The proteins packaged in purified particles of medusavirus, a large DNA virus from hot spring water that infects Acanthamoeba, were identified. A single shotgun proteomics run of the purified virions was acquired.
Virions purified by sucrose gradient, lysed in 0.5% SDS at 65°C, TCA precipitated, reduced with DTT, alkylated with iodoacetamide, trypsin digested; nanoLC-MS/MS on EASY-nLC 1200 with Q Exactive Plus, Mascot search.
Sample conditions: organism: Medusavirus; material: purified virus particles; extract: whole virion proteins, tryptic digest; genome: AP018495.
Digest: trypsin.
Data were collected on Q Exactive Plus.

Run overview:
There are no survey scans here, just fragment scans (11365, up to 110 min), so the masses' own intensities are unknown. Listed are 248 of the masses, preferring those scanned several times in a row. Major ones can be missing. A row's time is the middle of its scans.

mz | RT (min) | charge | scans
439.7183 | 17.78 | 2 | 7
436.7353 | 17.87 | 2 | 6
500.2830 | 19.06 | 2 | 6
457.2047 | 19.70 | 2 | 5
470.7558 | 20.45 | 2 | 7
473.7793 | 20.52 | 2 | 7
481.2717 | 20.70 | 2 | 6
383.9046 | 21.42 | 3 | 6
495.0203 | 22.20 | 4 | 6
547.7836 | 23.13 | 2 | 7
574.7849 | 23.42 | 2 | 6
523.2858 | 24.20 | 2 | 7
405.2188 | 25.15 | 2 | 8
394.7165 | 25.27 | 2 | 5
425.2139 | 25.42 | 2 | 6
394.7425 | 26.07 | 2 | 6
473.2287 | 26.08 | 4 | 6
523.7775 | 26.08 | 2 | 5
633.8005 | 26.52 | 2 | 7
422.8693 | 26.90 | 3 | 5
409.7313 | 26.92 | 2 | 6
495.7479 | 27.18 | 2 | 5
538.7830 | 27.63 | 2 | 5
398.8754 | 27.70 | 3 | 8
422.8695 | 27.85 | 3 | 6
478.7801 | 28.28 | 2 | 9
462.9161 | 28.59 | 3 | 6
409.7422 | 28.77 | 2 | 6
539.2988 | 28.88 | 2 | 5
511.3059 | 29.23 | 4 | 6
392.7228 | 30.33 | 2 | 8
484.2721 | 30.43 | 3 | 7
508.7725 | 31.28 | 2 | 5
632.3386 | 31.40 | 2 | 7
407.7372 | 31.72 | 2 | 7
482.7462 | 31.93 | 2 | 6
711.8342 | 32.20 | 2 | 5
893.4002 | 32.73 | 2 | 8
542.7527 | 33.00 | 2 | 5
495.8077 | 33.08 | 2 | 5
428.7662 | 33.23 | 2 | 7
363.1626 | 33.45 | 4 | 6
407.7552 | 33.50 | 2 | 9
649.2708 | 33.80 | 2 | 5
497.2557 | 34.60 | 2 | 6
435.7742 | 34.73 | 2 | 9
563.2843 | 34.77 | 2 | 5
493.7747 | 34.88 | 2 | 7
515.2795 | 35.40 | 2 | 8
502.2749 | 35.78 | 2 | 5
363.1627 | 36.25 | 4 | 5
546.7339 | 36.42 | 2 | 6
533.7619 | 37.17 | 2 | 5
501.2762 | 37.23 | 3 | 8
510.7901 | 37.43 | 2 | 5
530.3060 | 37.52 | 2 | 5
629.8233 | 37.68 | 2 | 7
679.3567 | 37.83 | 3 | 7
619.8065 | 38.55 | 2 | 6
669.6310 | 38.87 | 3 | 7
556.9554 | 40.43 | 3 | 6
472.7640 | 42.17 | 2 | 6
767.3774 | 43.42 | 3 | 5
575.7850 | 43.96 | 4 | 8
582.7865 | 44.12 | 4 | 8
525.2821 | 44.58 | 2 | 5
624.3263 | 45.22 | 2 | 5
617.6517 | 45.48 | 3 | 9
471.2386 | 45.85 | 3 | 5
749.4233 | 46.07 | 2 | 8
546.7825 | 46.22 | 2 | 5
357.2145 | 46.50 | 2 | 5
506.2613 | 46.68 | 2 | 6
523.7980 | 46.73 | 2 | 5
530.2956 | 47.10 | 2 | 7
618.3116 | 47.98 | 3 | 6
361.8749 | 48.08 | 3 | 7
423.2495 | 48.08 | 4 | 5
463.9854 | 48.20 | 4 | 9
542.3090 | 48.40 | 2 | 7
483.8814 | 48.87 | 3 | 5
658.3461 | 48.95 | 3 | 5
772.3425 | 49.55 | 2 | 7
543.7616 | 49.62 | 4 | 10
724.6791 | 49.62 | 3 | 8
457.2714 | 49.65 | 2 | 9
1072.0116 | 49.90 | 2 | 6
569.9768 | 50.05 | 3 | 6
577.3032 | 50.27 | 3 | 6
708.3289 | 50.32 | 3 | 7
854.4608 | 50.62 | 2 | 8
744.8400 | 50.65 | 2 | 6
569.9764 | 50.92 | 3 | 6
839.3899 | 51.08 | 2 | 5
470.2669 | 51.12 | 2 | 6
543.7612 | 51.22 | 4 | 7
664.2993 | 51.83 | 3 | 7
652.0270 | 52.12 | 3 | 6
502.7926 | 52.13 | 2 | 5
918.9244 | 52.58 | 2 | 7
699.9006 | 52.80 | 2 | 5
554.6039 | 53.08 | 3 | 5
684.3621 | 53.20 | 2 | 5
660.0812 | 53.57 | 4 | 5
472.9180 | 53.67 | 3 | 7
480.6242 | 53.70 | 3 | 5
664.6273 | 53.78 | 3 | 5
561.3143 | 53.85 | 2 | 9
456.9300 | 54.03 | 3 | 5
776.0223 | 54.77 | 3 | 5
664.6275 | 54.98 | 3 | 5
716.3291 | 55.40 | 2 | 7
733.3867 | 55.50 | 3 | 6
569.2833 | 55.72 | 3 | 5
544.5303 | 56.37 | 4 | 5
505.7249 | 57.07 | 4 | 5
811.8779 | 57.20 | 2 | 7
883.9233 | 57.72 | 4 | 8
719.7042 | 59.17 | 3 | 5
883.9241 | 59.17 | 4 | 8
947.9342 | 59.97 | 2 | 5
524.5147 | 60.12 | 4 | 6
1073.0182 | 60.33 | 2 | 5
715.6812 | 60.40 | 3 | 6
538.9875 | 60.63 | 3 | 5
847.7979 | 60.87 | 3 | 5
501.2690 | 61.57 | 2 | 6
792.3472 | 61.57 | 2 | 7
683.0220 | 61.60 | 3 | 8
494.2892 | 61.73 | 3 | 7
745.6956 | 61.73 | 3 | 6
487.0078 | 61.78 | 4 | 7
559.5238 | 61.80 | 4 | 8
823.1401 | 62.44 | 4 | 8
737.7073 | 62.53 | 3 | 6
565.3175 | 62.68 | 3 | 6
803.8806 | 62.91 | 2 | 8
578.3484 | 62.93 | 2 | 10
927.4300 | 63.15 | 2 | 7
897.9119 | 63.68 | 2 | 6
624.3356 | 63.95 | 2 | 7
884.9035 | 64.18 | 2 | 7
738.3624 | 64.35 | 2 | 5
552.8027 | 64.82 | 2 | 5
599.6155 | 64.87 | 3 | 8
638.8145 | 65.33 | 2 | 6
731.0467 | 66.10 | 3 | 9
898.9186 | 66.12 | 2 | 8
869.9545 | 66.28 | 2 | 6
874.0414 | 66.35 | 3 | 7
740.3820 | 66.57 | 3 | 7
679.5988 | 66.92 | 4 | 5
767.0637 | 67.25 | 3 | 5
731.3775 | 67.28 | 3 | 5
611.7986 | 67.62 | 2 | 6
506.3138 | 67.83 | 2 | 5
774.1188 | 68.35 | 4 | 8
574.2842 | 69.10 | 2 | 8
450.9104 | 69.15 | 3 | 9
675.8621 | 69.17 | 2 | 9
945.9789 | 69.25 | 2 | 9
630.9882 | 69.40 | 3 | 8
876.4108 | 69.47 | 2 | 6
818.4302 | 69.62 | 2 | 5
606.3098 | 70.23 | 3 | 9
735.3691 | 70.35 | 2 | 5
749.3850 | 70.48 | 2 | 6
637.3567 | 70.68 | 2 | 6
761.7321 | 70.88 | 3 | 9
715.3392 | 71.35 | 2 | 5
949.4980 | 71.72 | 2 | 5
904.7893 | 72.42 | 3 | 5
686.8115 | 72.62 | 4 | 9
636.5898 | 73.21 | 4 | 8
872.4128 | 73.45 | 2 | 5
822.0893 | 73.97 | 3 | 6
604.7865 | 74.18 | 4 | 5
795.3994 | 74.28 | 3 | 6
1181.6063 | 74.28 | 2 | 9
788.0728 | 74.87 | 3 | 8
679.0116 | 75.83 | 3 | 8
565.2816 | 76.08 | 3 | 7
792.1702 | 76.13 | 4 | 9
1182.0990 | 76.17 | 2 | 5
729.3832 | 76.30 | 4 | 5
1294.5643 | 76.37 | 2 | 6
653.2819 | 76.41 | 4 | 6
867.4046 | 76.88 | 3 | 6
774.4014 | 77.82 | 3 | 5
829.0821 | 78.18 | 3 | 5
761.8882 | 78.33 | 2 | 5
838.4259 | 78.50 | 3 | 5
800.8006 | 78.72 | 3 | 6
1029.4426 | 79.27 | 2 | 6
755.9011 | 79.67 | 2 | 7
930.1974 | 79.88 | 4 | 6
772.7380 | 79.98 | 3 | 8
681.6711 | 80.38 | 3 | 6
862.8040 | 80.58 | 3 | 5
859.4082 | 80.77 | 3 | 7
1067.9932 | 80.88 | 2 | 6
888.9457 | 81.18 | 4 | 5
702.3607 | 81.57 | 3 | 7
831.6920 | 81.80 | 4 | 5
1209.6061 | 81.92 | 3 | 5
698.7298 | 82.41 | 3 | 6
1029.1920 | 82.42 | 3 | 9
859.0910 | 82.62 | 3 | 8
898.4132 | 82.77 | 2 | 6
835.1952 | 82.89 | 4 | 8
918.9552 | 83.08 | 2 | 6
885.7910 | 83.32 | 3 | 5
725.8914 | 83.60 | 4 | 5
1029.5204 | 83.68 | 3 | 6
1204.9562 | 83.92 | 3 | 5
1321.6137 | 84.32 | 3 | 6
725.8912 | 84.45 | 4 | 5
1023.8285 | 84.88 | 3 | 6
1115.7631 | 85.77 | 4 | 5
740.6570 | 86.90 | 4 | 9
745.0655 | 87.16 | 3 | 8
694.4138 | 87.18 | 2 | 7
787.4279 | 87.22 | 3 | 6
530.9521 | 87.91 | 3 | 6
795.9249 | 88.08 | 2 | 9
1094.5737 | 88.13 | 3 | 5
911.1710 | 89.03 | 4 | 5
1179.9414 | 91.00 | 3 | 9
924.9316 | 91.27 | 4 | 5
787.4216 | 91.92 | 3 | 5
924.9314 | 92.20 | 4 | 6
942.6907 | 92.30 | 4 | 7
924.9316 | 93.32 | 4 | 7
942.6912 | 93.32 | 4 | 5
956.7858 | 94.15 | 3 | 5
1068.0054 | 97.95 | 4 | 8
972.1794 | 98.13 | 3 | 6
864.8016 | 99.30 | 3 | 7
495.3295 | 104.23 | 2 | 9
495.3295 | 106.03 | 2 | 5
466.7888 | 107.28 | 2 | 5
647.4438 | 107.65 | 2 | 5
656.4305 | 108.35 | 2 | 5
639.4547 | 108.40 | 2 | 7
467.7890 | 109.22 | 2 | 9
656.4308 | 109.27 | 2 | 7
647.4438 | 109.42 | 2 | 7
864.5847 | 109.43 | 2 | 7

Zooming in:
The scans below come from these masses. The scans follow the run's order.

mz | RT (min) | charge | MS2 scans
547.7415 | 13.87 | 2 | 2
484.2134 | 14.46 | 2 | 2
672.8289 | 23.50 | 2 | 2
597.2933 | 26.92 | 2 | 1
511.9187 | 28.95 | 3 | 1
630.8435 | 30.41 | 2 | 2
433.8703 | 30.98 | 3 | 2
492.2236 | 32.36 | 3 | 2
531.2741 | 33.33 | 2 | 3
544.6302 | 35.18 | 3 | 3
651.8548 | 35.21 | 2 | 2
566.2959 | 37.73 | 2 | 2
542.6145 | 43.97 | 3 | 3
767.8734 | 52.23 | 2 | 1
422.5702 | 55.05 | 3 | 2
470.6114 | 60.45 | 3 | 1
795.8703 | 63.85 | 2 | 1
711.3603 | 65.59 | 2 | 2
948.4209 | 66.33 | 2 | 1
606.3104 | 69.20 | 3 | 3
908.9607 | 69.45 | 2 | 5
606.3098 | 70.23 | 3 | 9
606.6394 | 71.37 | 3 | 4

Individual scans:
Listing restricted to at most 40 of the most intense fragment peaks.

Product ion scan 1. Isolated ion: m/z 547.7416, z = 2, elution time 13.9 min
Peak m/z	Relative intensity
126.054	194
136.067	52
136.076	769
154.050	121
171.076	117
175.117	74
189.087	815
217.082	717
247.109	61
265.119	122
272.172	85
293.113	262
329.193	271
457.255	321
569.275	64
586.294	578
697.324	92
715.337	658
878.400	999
Peptide: SEYEEQGPR
Confidence in the match: secure, 99%
Peak assignments: 136.076 imm Y | 175.117 y1 | 189.087 a2 | 217.082 b2 | 265.119 EY-CO internal | 272.172 y2 | 293.113 EY internal | 329.193 y3 | 457.255 y4 | 586.294 y5 | 697.324 y6-H2O | 715.337 y6 | 878.400 y7

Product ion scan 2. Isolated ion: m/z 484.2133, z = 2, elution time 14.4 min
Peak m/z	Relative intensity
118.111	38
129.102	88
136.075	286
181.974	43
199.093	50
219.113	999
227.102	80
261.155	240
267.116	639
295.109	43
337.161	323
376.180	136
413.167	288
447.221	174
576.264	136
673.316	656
Peptide: YMPEADNK
Confidence in the match: secure, 99%
Peak assignments: 129.102 y1-H2O | 136.075 imm Y | 227.102 PE internal | 261.155 y2 | 267.116 a2 | 295.109 b2 | 337.161 y6(2+) | 376.180 y3 | 413.167 PEAD internal | 447.221 y4 | 576.264 y5 | 673.316 y6

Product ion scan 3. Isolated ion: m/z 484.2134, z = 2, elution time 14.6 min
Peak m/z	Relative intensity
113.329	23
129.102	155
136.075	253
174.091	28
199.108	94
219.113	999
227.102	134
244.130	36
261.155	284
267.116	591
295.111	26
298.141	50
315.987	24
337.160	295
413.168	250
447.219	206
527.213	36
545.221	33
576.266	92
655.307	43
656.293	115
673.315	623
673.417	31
Same precursor as scan 2 and at about the same time. Recurring here: scan 2's b2, y2, y4, y5, y6 and y6(2+).
Peptide: YMPEADNK
Confidence in the match: secure, 98%
Peak assignments: 129.102 y1-H2O | 136.075 imm Y | 199.108 PE-CO internal | 227.102 PE internal | 244.130 y2-NH3 | 261.155 y2 | 267.116 a2 | 295.111 b2 | 298.141 PEA internal | 337.160 y6(2+) | 413.168 PEAD internal | 447.219 y4 | 527.213 PEADN internal | 576.266 y5 | 655.307 y6-H2O | 656.293 y6-NH3 | 673.315 y6

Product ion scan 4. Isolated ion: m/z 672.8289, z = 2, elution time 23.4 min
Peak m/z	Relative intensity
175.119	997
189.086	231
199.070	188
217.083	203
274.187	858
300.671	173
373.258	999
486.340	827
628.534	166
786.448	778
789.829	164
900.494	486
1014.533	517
Peptide: DTNNNNGEIVVR
Confidence in the match: secure, 99%
Peak assignments: 175.119 y1 | 189.086 a2 | 199.070 b2-H2O | 217.083 b2 | 274.187 y2 | 373.258 y3 | 486.340 y4 | 786.448 y7 | 900.494 y8 | 1014.533 y9

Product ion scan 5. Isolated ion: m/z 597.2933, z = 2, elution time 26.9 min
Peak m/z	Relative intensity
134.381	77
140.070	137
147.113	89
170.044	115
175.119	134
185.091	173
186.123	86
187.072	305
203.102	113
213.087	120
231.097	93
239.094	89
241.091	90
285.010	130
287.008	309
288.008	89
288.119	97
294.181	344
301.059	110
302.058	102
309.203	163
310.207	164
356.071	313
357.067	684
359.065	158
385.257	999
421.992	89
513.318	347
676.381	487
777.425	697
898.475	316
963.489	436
Peptide: ETGETYQPLR
Confidence in the match: secure, 99%
Peak assignments: 175.119 y1 | 187.072 GE internal | 203.102 a2 | 213.087 b2-H2O | 231.097 b2 | 288.119 b3 | 385.257 y3 | 513.318 y4 | 676.381 y5 | 777.425 y6 | 963.489 y8

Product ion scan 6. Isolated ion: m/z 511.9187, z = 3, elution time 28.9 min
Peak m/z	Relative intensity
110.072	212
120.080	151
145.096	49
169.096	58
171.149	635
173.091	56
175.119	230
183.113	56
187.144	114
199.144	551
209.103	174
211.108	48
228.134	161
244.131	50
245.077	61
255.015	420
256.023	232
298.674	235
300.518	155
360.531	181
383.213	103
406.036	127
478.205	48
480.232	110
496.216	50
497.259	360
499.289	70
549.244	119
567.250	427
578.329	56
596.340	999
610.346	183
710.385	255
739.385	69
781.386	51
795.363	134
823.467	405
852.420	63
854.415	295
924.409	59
Peptide: HAEGTALDELNAHR
Confidence in the match: secure, 99%
Peak assignments: 110.072 imm H | 175.119 y1 | 209.103 b2 | 383.213 y3 | 478.205 b5-H2O | 480.232 y4-NH3 | 496.216 b5 | 497.259 y4 | 549.244 b6-H2O | 567.250 b6 | 610.346 y5 | 739.385 y6 | 795.363 b8 | 854.415 y7 | 924.409 b9

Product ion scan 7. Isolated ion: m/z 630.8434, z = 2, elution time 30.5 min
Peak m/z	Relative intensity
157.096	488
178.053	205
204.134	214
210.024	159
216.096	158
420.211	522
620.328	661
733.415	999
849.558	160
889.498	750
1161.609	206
Peptide: VGSQGVITVTDGK
Confidence in the match: secure, 99%
Peak assignments: 157.096 b2 | 204.134 y2 | 216.096 SQ internal | 420.211 y4 | 620.328 y6 | 733.415 y7 | 889.498 y9 | 1161.609 y12

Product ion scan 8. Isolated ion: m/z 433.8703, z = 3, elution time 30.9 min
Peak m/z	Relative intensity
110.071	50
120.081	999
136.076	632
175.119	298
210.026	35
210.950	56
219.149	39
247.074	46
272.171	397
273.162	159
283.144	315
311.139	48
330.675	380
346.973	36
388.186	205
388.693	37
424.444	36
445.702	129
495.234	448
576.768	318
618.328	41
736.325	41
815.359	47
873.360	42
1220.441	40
Peptide: FYVDDDRVDR
Confidence in the match: secure, 99%
Peak assignments: 120.081 imm F | 136.076 imm Y | 175.119 y1 | 273.162 y4(2+) | 283.144 a2 | 311.139 b2 | 330.675 y5(2+) | 388.186 y6(2+) | 445.702 y7(2+) | 495.234 y8(2+) | 576.768 y9(2+)

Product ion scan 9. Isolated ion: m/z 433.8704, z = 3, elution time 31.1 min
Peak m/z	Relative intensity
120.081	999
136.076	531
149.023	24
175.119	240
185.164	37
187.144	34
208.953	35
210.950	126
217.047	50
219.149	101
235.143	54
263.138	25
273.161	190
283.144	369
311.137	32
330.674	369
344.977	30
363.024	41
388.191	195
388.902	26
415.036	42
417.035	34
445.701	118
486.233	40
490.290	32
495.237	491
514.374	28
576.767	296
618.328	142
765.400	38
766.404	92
Same precursor as scan 8 and at about the same time. The peaks in common include scan 8's b2, y1, y4(2+), y5(2+), y6(2+), y7(2+), y8(2+) and y9(2+).
Peptide: FYVDDDRVDR
Confidence in the match: secure, 99%
Peak assignments: 120.081 imm F | 136.076 imm Y | 175.119 y1 | 235.143 YV-CO internal | 263.138 YV internal | 273.161 y4(2+) | 283.144 a2 | 311.137 b2 | 330.674 y5(2+) | 388.191 y6(2+) | 445.701 y7(2+) | 486.233 y8-H2O(2+) | 495.237 y8(2+) | 576.767 y9(2+)

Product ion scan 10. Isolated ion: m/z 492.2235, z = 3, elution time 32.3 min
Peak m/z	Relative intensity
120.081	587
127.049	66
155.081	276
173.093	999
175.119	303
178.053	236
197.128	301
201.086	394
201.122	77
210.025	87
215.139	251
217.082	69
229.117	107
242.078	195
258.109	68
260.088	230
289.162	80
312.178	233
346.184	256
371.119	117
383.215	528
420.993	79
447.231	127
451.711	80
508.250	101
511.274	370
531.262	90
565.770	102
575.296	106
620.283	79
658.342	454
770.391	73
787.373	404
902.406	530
Peptide: AEGSDLDEFQAHR
Confidence in the match: secure, 99%
Peak assignments: 120.081 imm F | 173.093 a2 | 175.119 y1 | 201.086 b2 | 201.122 DL-CO internal | 229.117 DL internal | 242.078 GSD-H2O internal | 258.109 b3 | 260.088 GSD internal | 312.178 y2 | 383.215 y3 | 451.711 y7(2+) | 508.250 y8(2+) | 511.274 y4 | 565.770 y9(2+) | 658.342 y5 | 787.373 y6 | 902.406 y7

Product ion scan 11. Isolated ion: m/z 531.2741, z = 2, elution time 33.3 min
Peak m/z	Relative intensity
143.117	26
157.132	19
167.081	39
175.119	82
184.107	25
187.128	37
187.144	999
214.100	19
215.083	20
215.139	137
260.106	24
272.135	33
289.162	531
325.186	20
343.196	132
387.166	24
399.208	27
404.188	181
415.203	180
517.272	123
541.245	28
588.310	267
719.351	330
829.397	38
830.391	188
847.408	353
Peptide: TIQMAIDNR
Confidence in the match: secure, 99%
Peak assignments: 175.119 y1 | 187.144 a2 | 215.139 b2 | 260.106 QM internal | 272.135 y2-NH3 | 289.162 y2 | 325.186 b3-H2O | 343.196 b3 | 387.166 y3-NH3 | 404.188 y3 | 415.203 y7-H2O(2+) | 517.272 y4 | 588.310 y5 | 719.351 y6 | 829.397 y7-H2O | 847.408 y7

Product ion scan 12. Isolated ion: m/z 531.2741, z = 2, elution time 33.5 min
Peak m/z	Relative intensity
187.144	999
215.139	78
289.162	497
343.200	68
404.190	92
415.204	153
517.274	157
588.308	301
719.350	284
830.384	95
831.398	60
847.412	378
The same precursor as scan 11 and at about the same time. Shared peaks include that scan's b2, b3, y2, y3, y4, y5, y6 and y7.
Peptide: TIQMAIDNR
Confidence in the match: secure, 99%
Peak assignments: 187.144 a2 | 215.139 b2 | 289.162 y2 | 343.200 b3 | 404.190 y3 | 415.204 y7-H2O(2+) | 517.274 y4 | 588.308 y5 | 719.350 y6 | 830.384 y7-NH3 | 847.412 y7

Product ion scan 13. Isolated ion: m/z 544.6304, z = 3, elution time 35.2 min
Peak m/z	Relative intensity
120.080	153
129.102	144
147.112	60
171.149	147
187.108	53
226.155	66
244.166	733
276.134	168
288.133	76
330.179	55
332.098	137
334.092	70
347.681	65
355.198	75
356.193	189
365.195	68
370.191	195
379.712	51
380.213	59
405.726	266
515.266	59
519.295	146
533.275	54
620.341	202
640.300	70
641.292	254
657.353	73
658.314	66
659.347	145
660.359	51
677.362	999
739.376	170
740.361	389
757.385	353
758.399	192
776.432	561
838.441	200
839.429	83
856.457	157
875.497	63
Peptide: QANKTDVVVGTFQPK
Confidence in the match: secure, 99%
Peak assignments: 120.080 imm F | 129.102 y1-H2O | 147.112 y1 | 226.155 y2-H2O | 244.166 y2 | 276.134 FQ internal | 330.179 y6-H2O(2+) | 355.198 y3-NH3 | 370.191 b7-H2O(2+) | 379.712 y7-H2O(2+) | 519.295 y4 | 620.341 y5 | 640.300 b6-H2O | 641.292 b6-NH3 | 658.314 b6 | 659.347 y6-H2O | 677.362 y6 | 739.376 b7-H2O | 740.361 b7-NH3 | 757.385 b7 | 776.432 y7 | 838.441 b8-H2O | 839.429 b8-NH3 | 856.457 b8 | 875.497 y8

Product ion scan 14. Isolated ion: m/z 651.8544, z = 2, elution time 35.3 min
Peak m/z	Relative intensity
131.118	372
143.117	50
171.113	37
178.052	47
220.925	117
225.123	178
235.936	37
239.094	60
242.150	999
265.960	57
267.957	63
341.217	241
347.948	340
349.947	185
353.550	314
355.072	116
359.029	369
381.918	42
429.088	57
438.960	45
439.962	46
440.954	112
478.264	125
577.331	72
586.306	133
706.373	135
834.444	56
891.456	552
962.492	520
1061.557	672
Peptide: LQVAGQEVTTTR
Confidence in the match: secure, 99%
Peak assignments: 143.117 VA-CO internal | 171.113 VA internal | 225.123 b2-NH3 | 242.150 b2 | 341.217 b3 | 478.264 y4 | 577.331 y5 | 586.306 y11-H2O(2+) | 706.373 y6 | 834.444 y7 | 891.456 y8 | 962.492 y9 | 1061.557 y10

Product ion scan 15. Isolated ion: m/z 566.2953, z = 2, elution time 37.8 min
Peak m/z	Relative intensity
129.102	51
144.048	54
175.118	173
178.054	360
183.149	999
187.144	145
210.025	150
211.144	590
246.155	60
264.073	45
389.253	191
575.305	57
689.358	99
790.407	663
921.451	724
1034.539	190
Peptide: PLMTNADLTR
Confidence in the match: secure, 99%
Peak assignments: 175.118 y1 | 183.149 a2 | 211.144 b2 | 389.253 y3 | 575.305 y5 | 689.358 y6 | 790.407 y7 | 921.451 y8 | 1034.539 y9

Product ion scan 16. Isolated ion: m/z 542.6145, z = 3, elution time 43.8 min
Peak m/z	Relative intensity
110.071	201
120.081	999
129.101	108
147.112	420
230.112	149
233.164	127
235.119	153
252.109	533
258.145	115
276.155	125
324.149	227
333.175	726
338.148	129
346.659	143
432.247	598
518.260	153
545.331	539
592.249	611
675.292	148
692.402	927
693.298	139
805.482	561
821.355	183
Peptide: NHPENTQLFLVGEK
Confidence in the match: secure, 99%
Peak assignments: 110.071 imm H | 120.081 imm F | 129.101 y1-H2O | 147.112 y1 | 230.112 TQ internal | 235.119 HP internal | 252.109 b2 | 258.145 y2-H2O | 276.155 y2 | 333.175 y3 | 338.148 b6-H2O(2+) | 432.247 y4 | 545.331 y5 | 592.249 b5 | 675.292 b6-H2O | 692.402 y6 | 693.298 b6 | 805.482 y7 | 821.355 b7

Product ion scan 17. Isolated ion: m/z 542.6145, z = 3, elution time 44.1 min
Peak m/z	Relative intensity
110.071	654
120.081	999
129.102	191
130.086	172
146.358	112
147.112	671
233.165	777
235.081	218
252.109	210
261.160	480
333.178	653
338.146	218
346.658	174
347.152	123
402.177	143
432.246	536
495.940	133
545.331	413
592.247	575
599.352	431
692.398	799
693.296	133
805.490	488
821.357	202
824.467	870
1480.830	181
The same precursor as scan 16 and at about the same time. The peaks in common include scan 16's b6, b7, y1, y3, y4, y5, y6 and y7.
Peptide: NHPENTQLFLVGEK
Confidence in the match: secure, 99%
Peak assignments: 110.071 imm H | 120.081 imm F | 129.102 y1-H2O | 130.086 y1-NH3 | 147.112 y1 | 233.165 LF-CO internal | 235.081 b2-NH3 | 252.109 b2 | 261.160 LF internal | 333.178 y3 | 338.146 b6-H2O(2+) | 347.152 b6(2+) | 402.177 b7-H2O(2+) | 432.246 y4 | 545.331 y5 | 592.247 b5 | 692.398 y6 | 693.296 b6 | 805.490 y7 | 821.357 b7

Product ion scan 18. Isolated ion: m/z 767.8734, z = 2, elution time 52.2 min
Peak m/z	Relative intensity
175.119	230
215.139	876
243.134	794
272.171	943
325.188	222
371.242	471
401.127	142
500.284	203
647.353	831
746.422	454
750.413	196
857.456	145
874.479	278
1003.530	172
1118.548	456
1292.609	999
Peptide: LESSDEQVFEVPR
Confidence in the match: secure, 99%
Peak assignments: 175.119 y1 | 215.139 a2 | 243.134 b2 | 272.171 y2 | 371.242 y3 | 500.284 y4 | 647.353 y5 | 746.422 y6 | 857.456 y7-NH3 | 874.479 y7 | 1003.530 y8 | 1118.548 y9 | 1292.609 y11

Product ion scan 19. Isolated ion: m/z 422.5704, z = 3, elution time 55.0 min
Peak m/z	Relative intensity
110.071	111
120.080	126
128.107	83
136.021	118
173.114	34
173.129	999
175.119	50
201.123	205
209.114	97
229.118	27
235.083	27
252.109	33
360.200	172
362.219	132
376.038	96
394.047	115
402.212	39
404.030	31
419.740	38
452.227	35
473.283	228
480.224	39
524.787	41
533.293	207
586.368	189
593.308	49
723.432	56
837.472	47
Peptide: SIDLNHLIGQR
Confidence in the match: secure, 99%
Peak assignments: 110.071 imm H | 173.129 a2 | 175.119 y1 | 201.123 b2 | 229.118 ID internal | 252.109 NH internal | 360.200 y3 | 362.219 y6(2+) | 473.283 y4 | 480.224 DLNH internal | 524.787 y9-NH3(2+) | 533.293 y9(2+) | 586.368 y5 | 723.432 y6 | 837.472 y7

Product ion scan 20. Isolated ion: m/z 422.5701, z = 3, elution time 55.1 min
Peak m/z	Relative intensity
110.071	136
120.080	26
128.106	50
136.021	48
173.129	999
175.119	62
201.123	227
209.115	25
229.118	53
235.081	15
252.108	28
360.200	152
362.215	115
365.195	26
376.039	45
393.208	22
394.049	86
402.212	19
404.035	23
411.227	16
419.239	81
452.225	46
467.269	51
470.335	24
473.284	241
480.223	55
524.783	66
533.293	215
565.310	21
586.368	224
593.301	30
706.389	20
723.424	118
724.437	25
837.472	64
The same precursor as scan 19 and at about the same time. The peaks in common include that scan's y1, y3, y4, y5, y6, y6(2+), y7 and y9(2+).
Peptide: SIDLNHLIGQR
Confidence in the match: secure, 99%
Peak assignments: 110.071 imm H | 173.129 a2 | 175.119 y1 | 201.123 b2 | 229.118 ID internal | 252.108 NH internal | 360.200 y3 | 362.215 y6(2+) | 365.195 LNH internal | 411.227 b4-H2O | 419.239 y7(2+) | 467.269 y8-NH3(2+) | 473.284 y4 | 480.223 DLNH internal | 524.783 y9-NH3(2+) | 533.293 y9(2+) | 586.368 y5 | 706.389 y6-NH3 | 723.424 y6 | 837.472 y7

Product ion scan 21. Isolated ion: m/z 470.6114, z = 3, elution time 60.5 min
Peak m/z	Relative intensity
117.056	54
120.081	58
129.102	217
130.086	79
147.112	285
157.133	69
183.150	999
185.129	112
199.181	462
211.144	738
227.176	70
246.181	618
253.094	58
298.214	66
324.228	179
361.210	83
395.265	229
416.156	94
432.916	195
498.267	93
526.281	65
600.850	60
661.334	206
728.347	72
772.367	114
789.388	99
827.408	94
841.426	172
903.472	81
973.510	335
Peptide: LPLIALQYHDVK
Confidence in the match: secure, 99%
Peak assignments: 129.102 y1-H2O | 130.086 y1-NH3 | 147.112 y1 | 157.133 IA-CO internal | 183.150 a2 | 185.129 IA internal | 199.181 LI-CO internal | 211.144 b2 | 227.176 LI internal | 246.181 y2 | 253.094 HD internal | 298.214 LIA internal | 324.228 b3 | 361.210 y3 | 395.265 PLIA internal | 416.156 YHD internal | 432.916 y11(3+) | 498.267 y4 | 661.334 y5 | 772.367 y6-NH3 | 789.388 y6 | 973.510 y8

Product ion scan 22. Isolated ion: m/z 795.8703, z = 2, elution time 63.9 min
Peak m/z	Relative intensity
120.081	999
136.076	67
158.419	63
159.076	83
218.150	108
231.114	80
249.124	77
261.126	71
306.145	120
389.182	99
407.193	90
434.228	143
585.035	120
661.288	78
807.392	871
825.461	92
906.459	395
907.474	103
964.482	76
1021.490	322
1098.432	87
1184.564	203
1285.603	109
Peptide: TGFTYDVPEFSEAK
Confidence in the match: secure, 99%
Peak assignments: 120.081 imm F | 136.076 imm Y | 159.076 b2 | 218.150 y2 | 231.114 FT-H2O internal | 249.124 FT internal | 306.145 b3 | 389.182 b4-H2O | 407.193 b4 | 434.228 y4 | 661.288 PEFSEA internal | 807.392 y7 | 906.459 y8 | 1021.490 y9 | 1184.564 y10 | 1285.603 y11

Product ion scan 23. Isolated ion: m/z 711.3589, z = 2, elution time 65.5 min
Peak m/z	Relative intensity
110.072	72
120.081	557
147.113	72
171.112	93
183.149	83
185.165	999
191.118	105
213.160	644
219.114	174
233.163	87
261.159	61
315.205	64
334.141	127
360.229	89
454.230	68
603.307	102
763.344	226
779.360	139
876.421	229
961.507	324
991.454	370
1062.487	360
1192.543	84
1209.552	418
Peptide: VLFADLC(+57.02)NNLDK
Confidence in the match: secure, 99%
Peak assignments: 120.081 imm F | 147.113 y1 | 185.165 a2 | 191.118 FA-CO internal | 213.160 b2 | 219.114 FA internal | 233.163 LF-CO internal | 261.159 LF internal | 334.141 FAD internal | 360.229 b3 | 603.307 y5 | 763.344 y6 | 876.421 y7 | 991.454 y8 | 1062.487 y9 | 1192.543 y10-NH3 | 1209.552 y10

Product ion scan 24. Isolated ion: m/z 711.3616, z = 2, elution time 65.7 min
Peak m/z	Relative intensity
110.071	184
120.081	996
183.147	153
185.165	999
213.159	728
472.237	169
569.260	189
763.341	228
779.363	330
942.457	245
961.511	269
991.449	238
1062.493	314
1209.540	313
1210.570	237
Same precursor as scan 23 and at about the same time. Shared peaks include scan 23's b2, y6, y8, y9 and y10.
Peptide: VLFADLC(+57.02)NNLDK
Confidence in the match: favoured, 80%
Peak assignments: 120.081 imm F | 185.165 a2 | 213.159 b2 | 472.237 y4-NH3 | 763.341 y6 | 991.449 y8 | 1062.493 y9 | 1209.540 y10

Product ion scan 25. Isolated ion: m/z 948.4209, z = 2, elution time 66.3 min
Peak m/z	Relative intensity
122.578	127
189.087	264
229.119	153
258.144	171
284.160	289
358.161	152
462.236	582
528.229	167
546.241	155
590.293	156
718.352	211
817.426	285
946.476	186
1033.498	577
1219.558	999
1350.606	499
Peptide: STLDEMGESEVQQWEK
Confidence in the match: secure, 99%
Peak assignments: 189.087 b2 | 229.119 LD internal | 258.144 y2-H2O | 284.160 b3-H2O | 358.161 LDE internal | 462.236 y3 | 528.229 b5-H2O | 546.241 b5 | 590.293 y4 | 718.352 y5 | 817.426 y6 | 946.476 y7 | 1033.498 y8 | 1219.558 y10 | 1350.606 y11

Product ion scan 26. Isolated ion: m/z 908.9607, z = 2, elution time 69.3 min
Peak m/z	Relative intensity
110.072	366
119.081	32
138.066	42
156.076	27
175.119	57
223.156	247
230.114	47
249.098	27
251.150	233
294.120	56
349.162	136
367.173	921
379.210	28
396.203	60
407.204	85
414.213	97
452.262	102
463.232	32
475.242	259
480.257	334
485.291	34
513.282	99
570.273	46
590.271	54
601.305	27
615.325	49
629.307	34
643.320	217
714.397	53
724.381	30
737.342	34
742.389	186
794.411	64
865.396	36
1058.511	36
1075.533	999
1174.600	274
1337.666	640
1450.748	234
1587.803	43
Peptide: TQHIYVPLQFDWNR
Confidence in the match: secure, 99%
Peak assignments: 110.072 imm H | 175.119 y1 | 223.156 HI-CO internal | 230.114 b2 | 251.150 HI internal | 349.162 b3-H2O | 367.173 b3 | 379.210 QHI internal | 414.213 HIY internal | 452.262 a4 | 463.232 b4-NH3 | 475.242 y3 | 480.257 b4 | 513.282 HIYV internal | 590.271 y4 | 615.325 a5 | 643.320 b5 | 714.397 a6 | 724.381 b6-H2O | 737.342 y5 | 742.389 b6 | 794.411 y12(2+) | 865.396 y6 | 1058.511 y8-NH3 | 1075.533 y8 | 1174.600 y9 | 1337.666 y10 | 1450.748 y11 | 1587.803 y12

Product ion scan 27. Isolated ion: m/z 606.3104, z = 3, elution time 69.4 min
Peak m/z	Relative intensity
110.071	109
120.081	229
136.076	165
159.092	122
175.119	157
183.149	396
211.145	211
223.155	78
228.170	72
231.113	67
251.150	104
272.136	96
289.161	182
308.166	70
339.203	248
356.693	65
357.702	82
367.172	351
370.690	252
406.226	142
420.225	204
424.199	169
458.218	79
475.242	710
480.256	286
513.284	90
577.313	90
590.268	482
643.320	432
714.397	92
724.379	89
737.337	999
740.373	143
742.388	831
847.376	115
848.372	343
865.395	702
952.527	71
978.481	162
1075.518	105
Same neutral mass as scan 26, at another charge and at about the same time. Shared peaks include scan 26's b4, b5, b6, y1, y3, y4, y5 and y6.
Peptide: TQHIYVPLQFDWNR
Confidence in the match: secure, 99%
Peak assignments: 110.071 imm H | 120.081 imm F | 136.076 imm Y | 159.092 imm W | 175.119 y1 | 183.149 PL-CO internal | 211.145 PL internal | 223.155 HI-CO internal | 251.150 HI internal | 272.136 y2-NH3 | 289.161 y2 | 339.203 PLQ internal | 367.172 b3 | 420.225 b7(2+) | 424.199 y6-H2O(2+) | 458.218 y3-NH3 | 475.242 y3 | 480.256 b4 | 513.284 HIYV internal | 590.268 y4 | 643.320 b5 | 714.397 a6 | 724.379 b6-H2O | 737.337 y5 | 742.388 b6 | 848.372 y6-NH3 | 865.395 y6 | 952.527 b8 | 978.481 y7

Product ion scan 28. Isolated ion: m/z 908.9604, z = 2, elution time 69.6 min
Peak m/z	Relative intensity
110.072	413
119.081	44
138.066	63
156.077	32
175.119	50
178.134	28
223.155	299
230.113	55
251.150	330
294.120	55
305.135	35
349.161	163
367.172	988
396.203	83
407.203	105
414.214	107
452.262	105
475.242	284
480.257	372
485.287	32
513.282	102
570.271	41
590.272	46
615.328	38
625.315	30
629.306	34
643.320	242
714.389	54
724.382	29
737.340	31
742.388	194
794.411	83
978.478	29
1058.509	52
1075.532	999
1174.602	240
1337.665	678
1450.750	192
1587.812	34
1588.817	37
Same precursor as scan 26 and at about the same time. The peaks in common include that scan's y4, y5, y8, y9, y10, y11, y12 and y12(2+).
Peptide: TQHIYVPLQFDWNR
Confidence in the match: secure, 99%
Peak assignments: 110.072 imm H | 175.119 y1 | 223.155 HI-CO internal | 230.113 b2 | 251.150 HI internal | 349.161 b3-H2O | 367.172 b3 | 414.214 HIY internal | 452.262 a4 | 475.242 y3 | 480.257 b4 | 513.282 HIYV internal | 590.272 y4 | 615.328 a5 | 625.315 b5-H2O | 643.320 b5 | 714.389 a6 | 724.382 b6-H2O | 737.340 y5 | 742.388 b6 | 794.411 y12(2+) | 978.478 y7 | 1058.509 y8-NH3 | 1075.532 y8 | 1174.602 y9 | 1337.665 y10 | 1450.750 y11 | 1587.812 y12 | 1588.817 y12+i

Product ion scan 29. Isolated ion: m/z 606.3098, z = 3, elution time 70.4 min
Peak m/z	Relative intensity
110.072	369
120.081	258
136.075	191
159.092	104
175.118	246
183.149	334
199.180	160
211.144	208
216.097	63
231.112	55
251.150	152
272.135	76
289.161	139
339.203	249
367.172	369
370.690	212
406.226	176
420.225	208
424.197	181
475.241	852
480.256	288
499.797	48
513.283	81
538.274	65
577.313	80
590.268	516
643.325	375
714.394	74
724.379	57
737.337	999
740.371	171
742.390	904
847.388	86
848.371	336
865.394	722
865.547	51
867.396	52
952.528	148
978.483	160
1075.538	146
Same neutral mass as scan 26, at another charge. The peaks in common include that scan's b5, b6, y1, y3, y4, y5, y6 and y8.
Peptide: TQHIYVPLQFDWNR
Confidence in the match: secure, 99%
Peak assignments: 110.072 imm H | 120.081 imm F | 136.075 imm Y | 159.092 imm W | 175.118 y1 | 183.149 PL-CO internal | 211.144 PL internal | 251.150 HI internal | 272.135 y2-NH3 | 289.161 y2 | 339.203 PLQ internal | 367.172 b3 | 420.225 b7(2+) | 424.197 y6-H2O(2+) | 475.241 y3 | 480.256 b4 | 513.283 HIYV internal | 538.274 y8(2+) | 590.268 y4 | 643.325 b5 | 714.394 a6 | 724.379 b6-H2O | 737.337 y5 | 742.390 b6 | 847.388 y6-H2O | 848.371 y6-NH3 | 865.394 y6 | 952.528 b8 | 978.483 y7 | 1075.538 y8

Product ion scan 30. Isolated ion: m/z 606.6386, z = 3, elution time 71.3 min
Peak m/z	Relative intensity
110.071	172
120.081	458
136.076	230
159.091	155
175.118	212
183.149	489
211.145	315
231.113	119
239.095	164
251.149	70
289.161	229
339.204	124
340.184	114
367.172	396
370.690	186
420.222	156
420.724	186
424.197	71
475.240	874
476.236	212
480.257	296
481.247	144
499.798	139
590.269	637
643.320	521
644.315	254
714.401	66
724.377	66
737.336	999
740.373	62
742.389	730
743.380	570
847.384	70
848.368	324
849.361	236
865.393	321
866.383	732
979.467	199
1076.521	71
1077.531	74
Compared with scan 27, the neutral mass is about 0.98 Da heavier. Shared peaks include that scan's b5, b6, b7(2+), y1, y2, y3, y4 and y5. Moved by the same mass: that scan's y6 to 866.383, y7 to 979.467.
Peptide: TQHIYVPLQ(+0.98)FDWNR
Confidence in the match: probable, 90%
Peak assignments: 110.071 imm H | 120.081 imm F | 136.076 imm Y | 159.091 imm W | 175.118 y1 | 183.149 PL-CO internal | 211.145 PL internal | 251.149 HI internal | 289.161 y2 | 340.184 PLQ(+0.98) internal | 367.172 b3 | 420.222 b7(2+) | 475.240 y3 | 480.257 b4 | 590.269 y4 | 643.320 b5 | 724.377 b6-H2O | 737.336 y5 | 742.389 b6 | 848.368 y6-H2O | 849.361 y6-NH3 | 866.383 y6 | 979.467 y7 | 1076.521 y8 | 1077.531 y8+i

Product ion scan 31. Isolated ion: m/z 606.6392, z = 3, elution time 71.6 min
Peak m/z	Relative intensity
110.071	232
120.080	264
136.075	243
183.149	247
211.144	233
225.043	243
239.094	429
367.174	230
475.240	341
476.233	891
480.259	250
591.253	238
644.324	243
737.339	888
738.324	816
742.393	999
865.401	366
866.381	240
Same precursor as scan 30 and at about the same time. A modification may sit on another residue here, which would move the fragments between the two sites. Recurring here: scan 30's b3, b4, b6 and y6.
Peptide: TQHIYVPLQFDWN(+0.98)R
Confidence in the match: probable, 85%
Next best: TQHIYVPLQ(+0.98)FDWNR (outside chance, 5%)
The peaks do not settle the modification site.
Peak assignments (best match): 110.071 imm H | 120.080 imm F | 136.075 imm Y | 183.149 PL-CO internal | 211.144 PL internal | 367.174 b3 | 476.233 y3 | 480.259 b4 | 591.253 y4 | 738.324 y5 | 742.393 b6 | 866.381 y6

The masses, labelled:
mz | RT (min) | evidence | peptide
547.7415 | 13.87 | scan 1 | SEYEEQGPR
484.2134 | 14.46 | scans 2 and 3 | YMPEADNK
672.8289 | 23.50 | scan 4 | DTNNNNGEIVVR
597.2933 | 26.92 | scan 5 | ETGETYQPLR
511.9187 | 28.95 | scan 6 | HAEGTALDELNAHR
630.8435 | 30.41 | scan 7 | VGSQGVITVTDGK
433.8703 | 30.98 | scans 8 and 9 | FYVDDDRVDR
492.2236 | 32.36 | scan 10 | AEGSDLDEFQAHR
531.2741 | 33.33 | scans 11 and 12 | TIQMAIDNR
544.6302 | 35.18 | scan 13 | QANKTDVVVGTFQPK
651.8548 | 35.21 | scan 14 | LQVAGQEVTTTR
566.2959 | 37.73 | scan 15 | PLMTNADLTR
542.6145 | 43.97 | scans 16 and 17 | NHPENTQLFLVGEK
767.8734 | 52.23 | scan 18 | LESSDEQVFEVPR
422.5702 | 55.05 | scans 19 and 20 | SIDLNHLIGQR
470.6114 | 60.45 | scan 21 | LPLIALQYHDVK
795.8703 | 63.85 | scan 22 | TGFTYDVPEFSEAK
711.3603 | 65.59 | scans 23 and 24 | VLFADLC(+57.02)NNLDK
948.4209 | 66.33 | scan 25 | STLDEMGESEVQQWEK
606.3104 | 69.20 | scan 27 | TQHIYVPLQFDWNR
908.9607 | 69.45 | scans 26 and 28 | TQHIYVPLQFDWNR
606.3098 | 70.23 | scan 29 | TQHIYVPLQFDWNR
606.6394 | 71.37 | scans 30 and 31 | TQHIYVPLQ(+0.98)FDWNR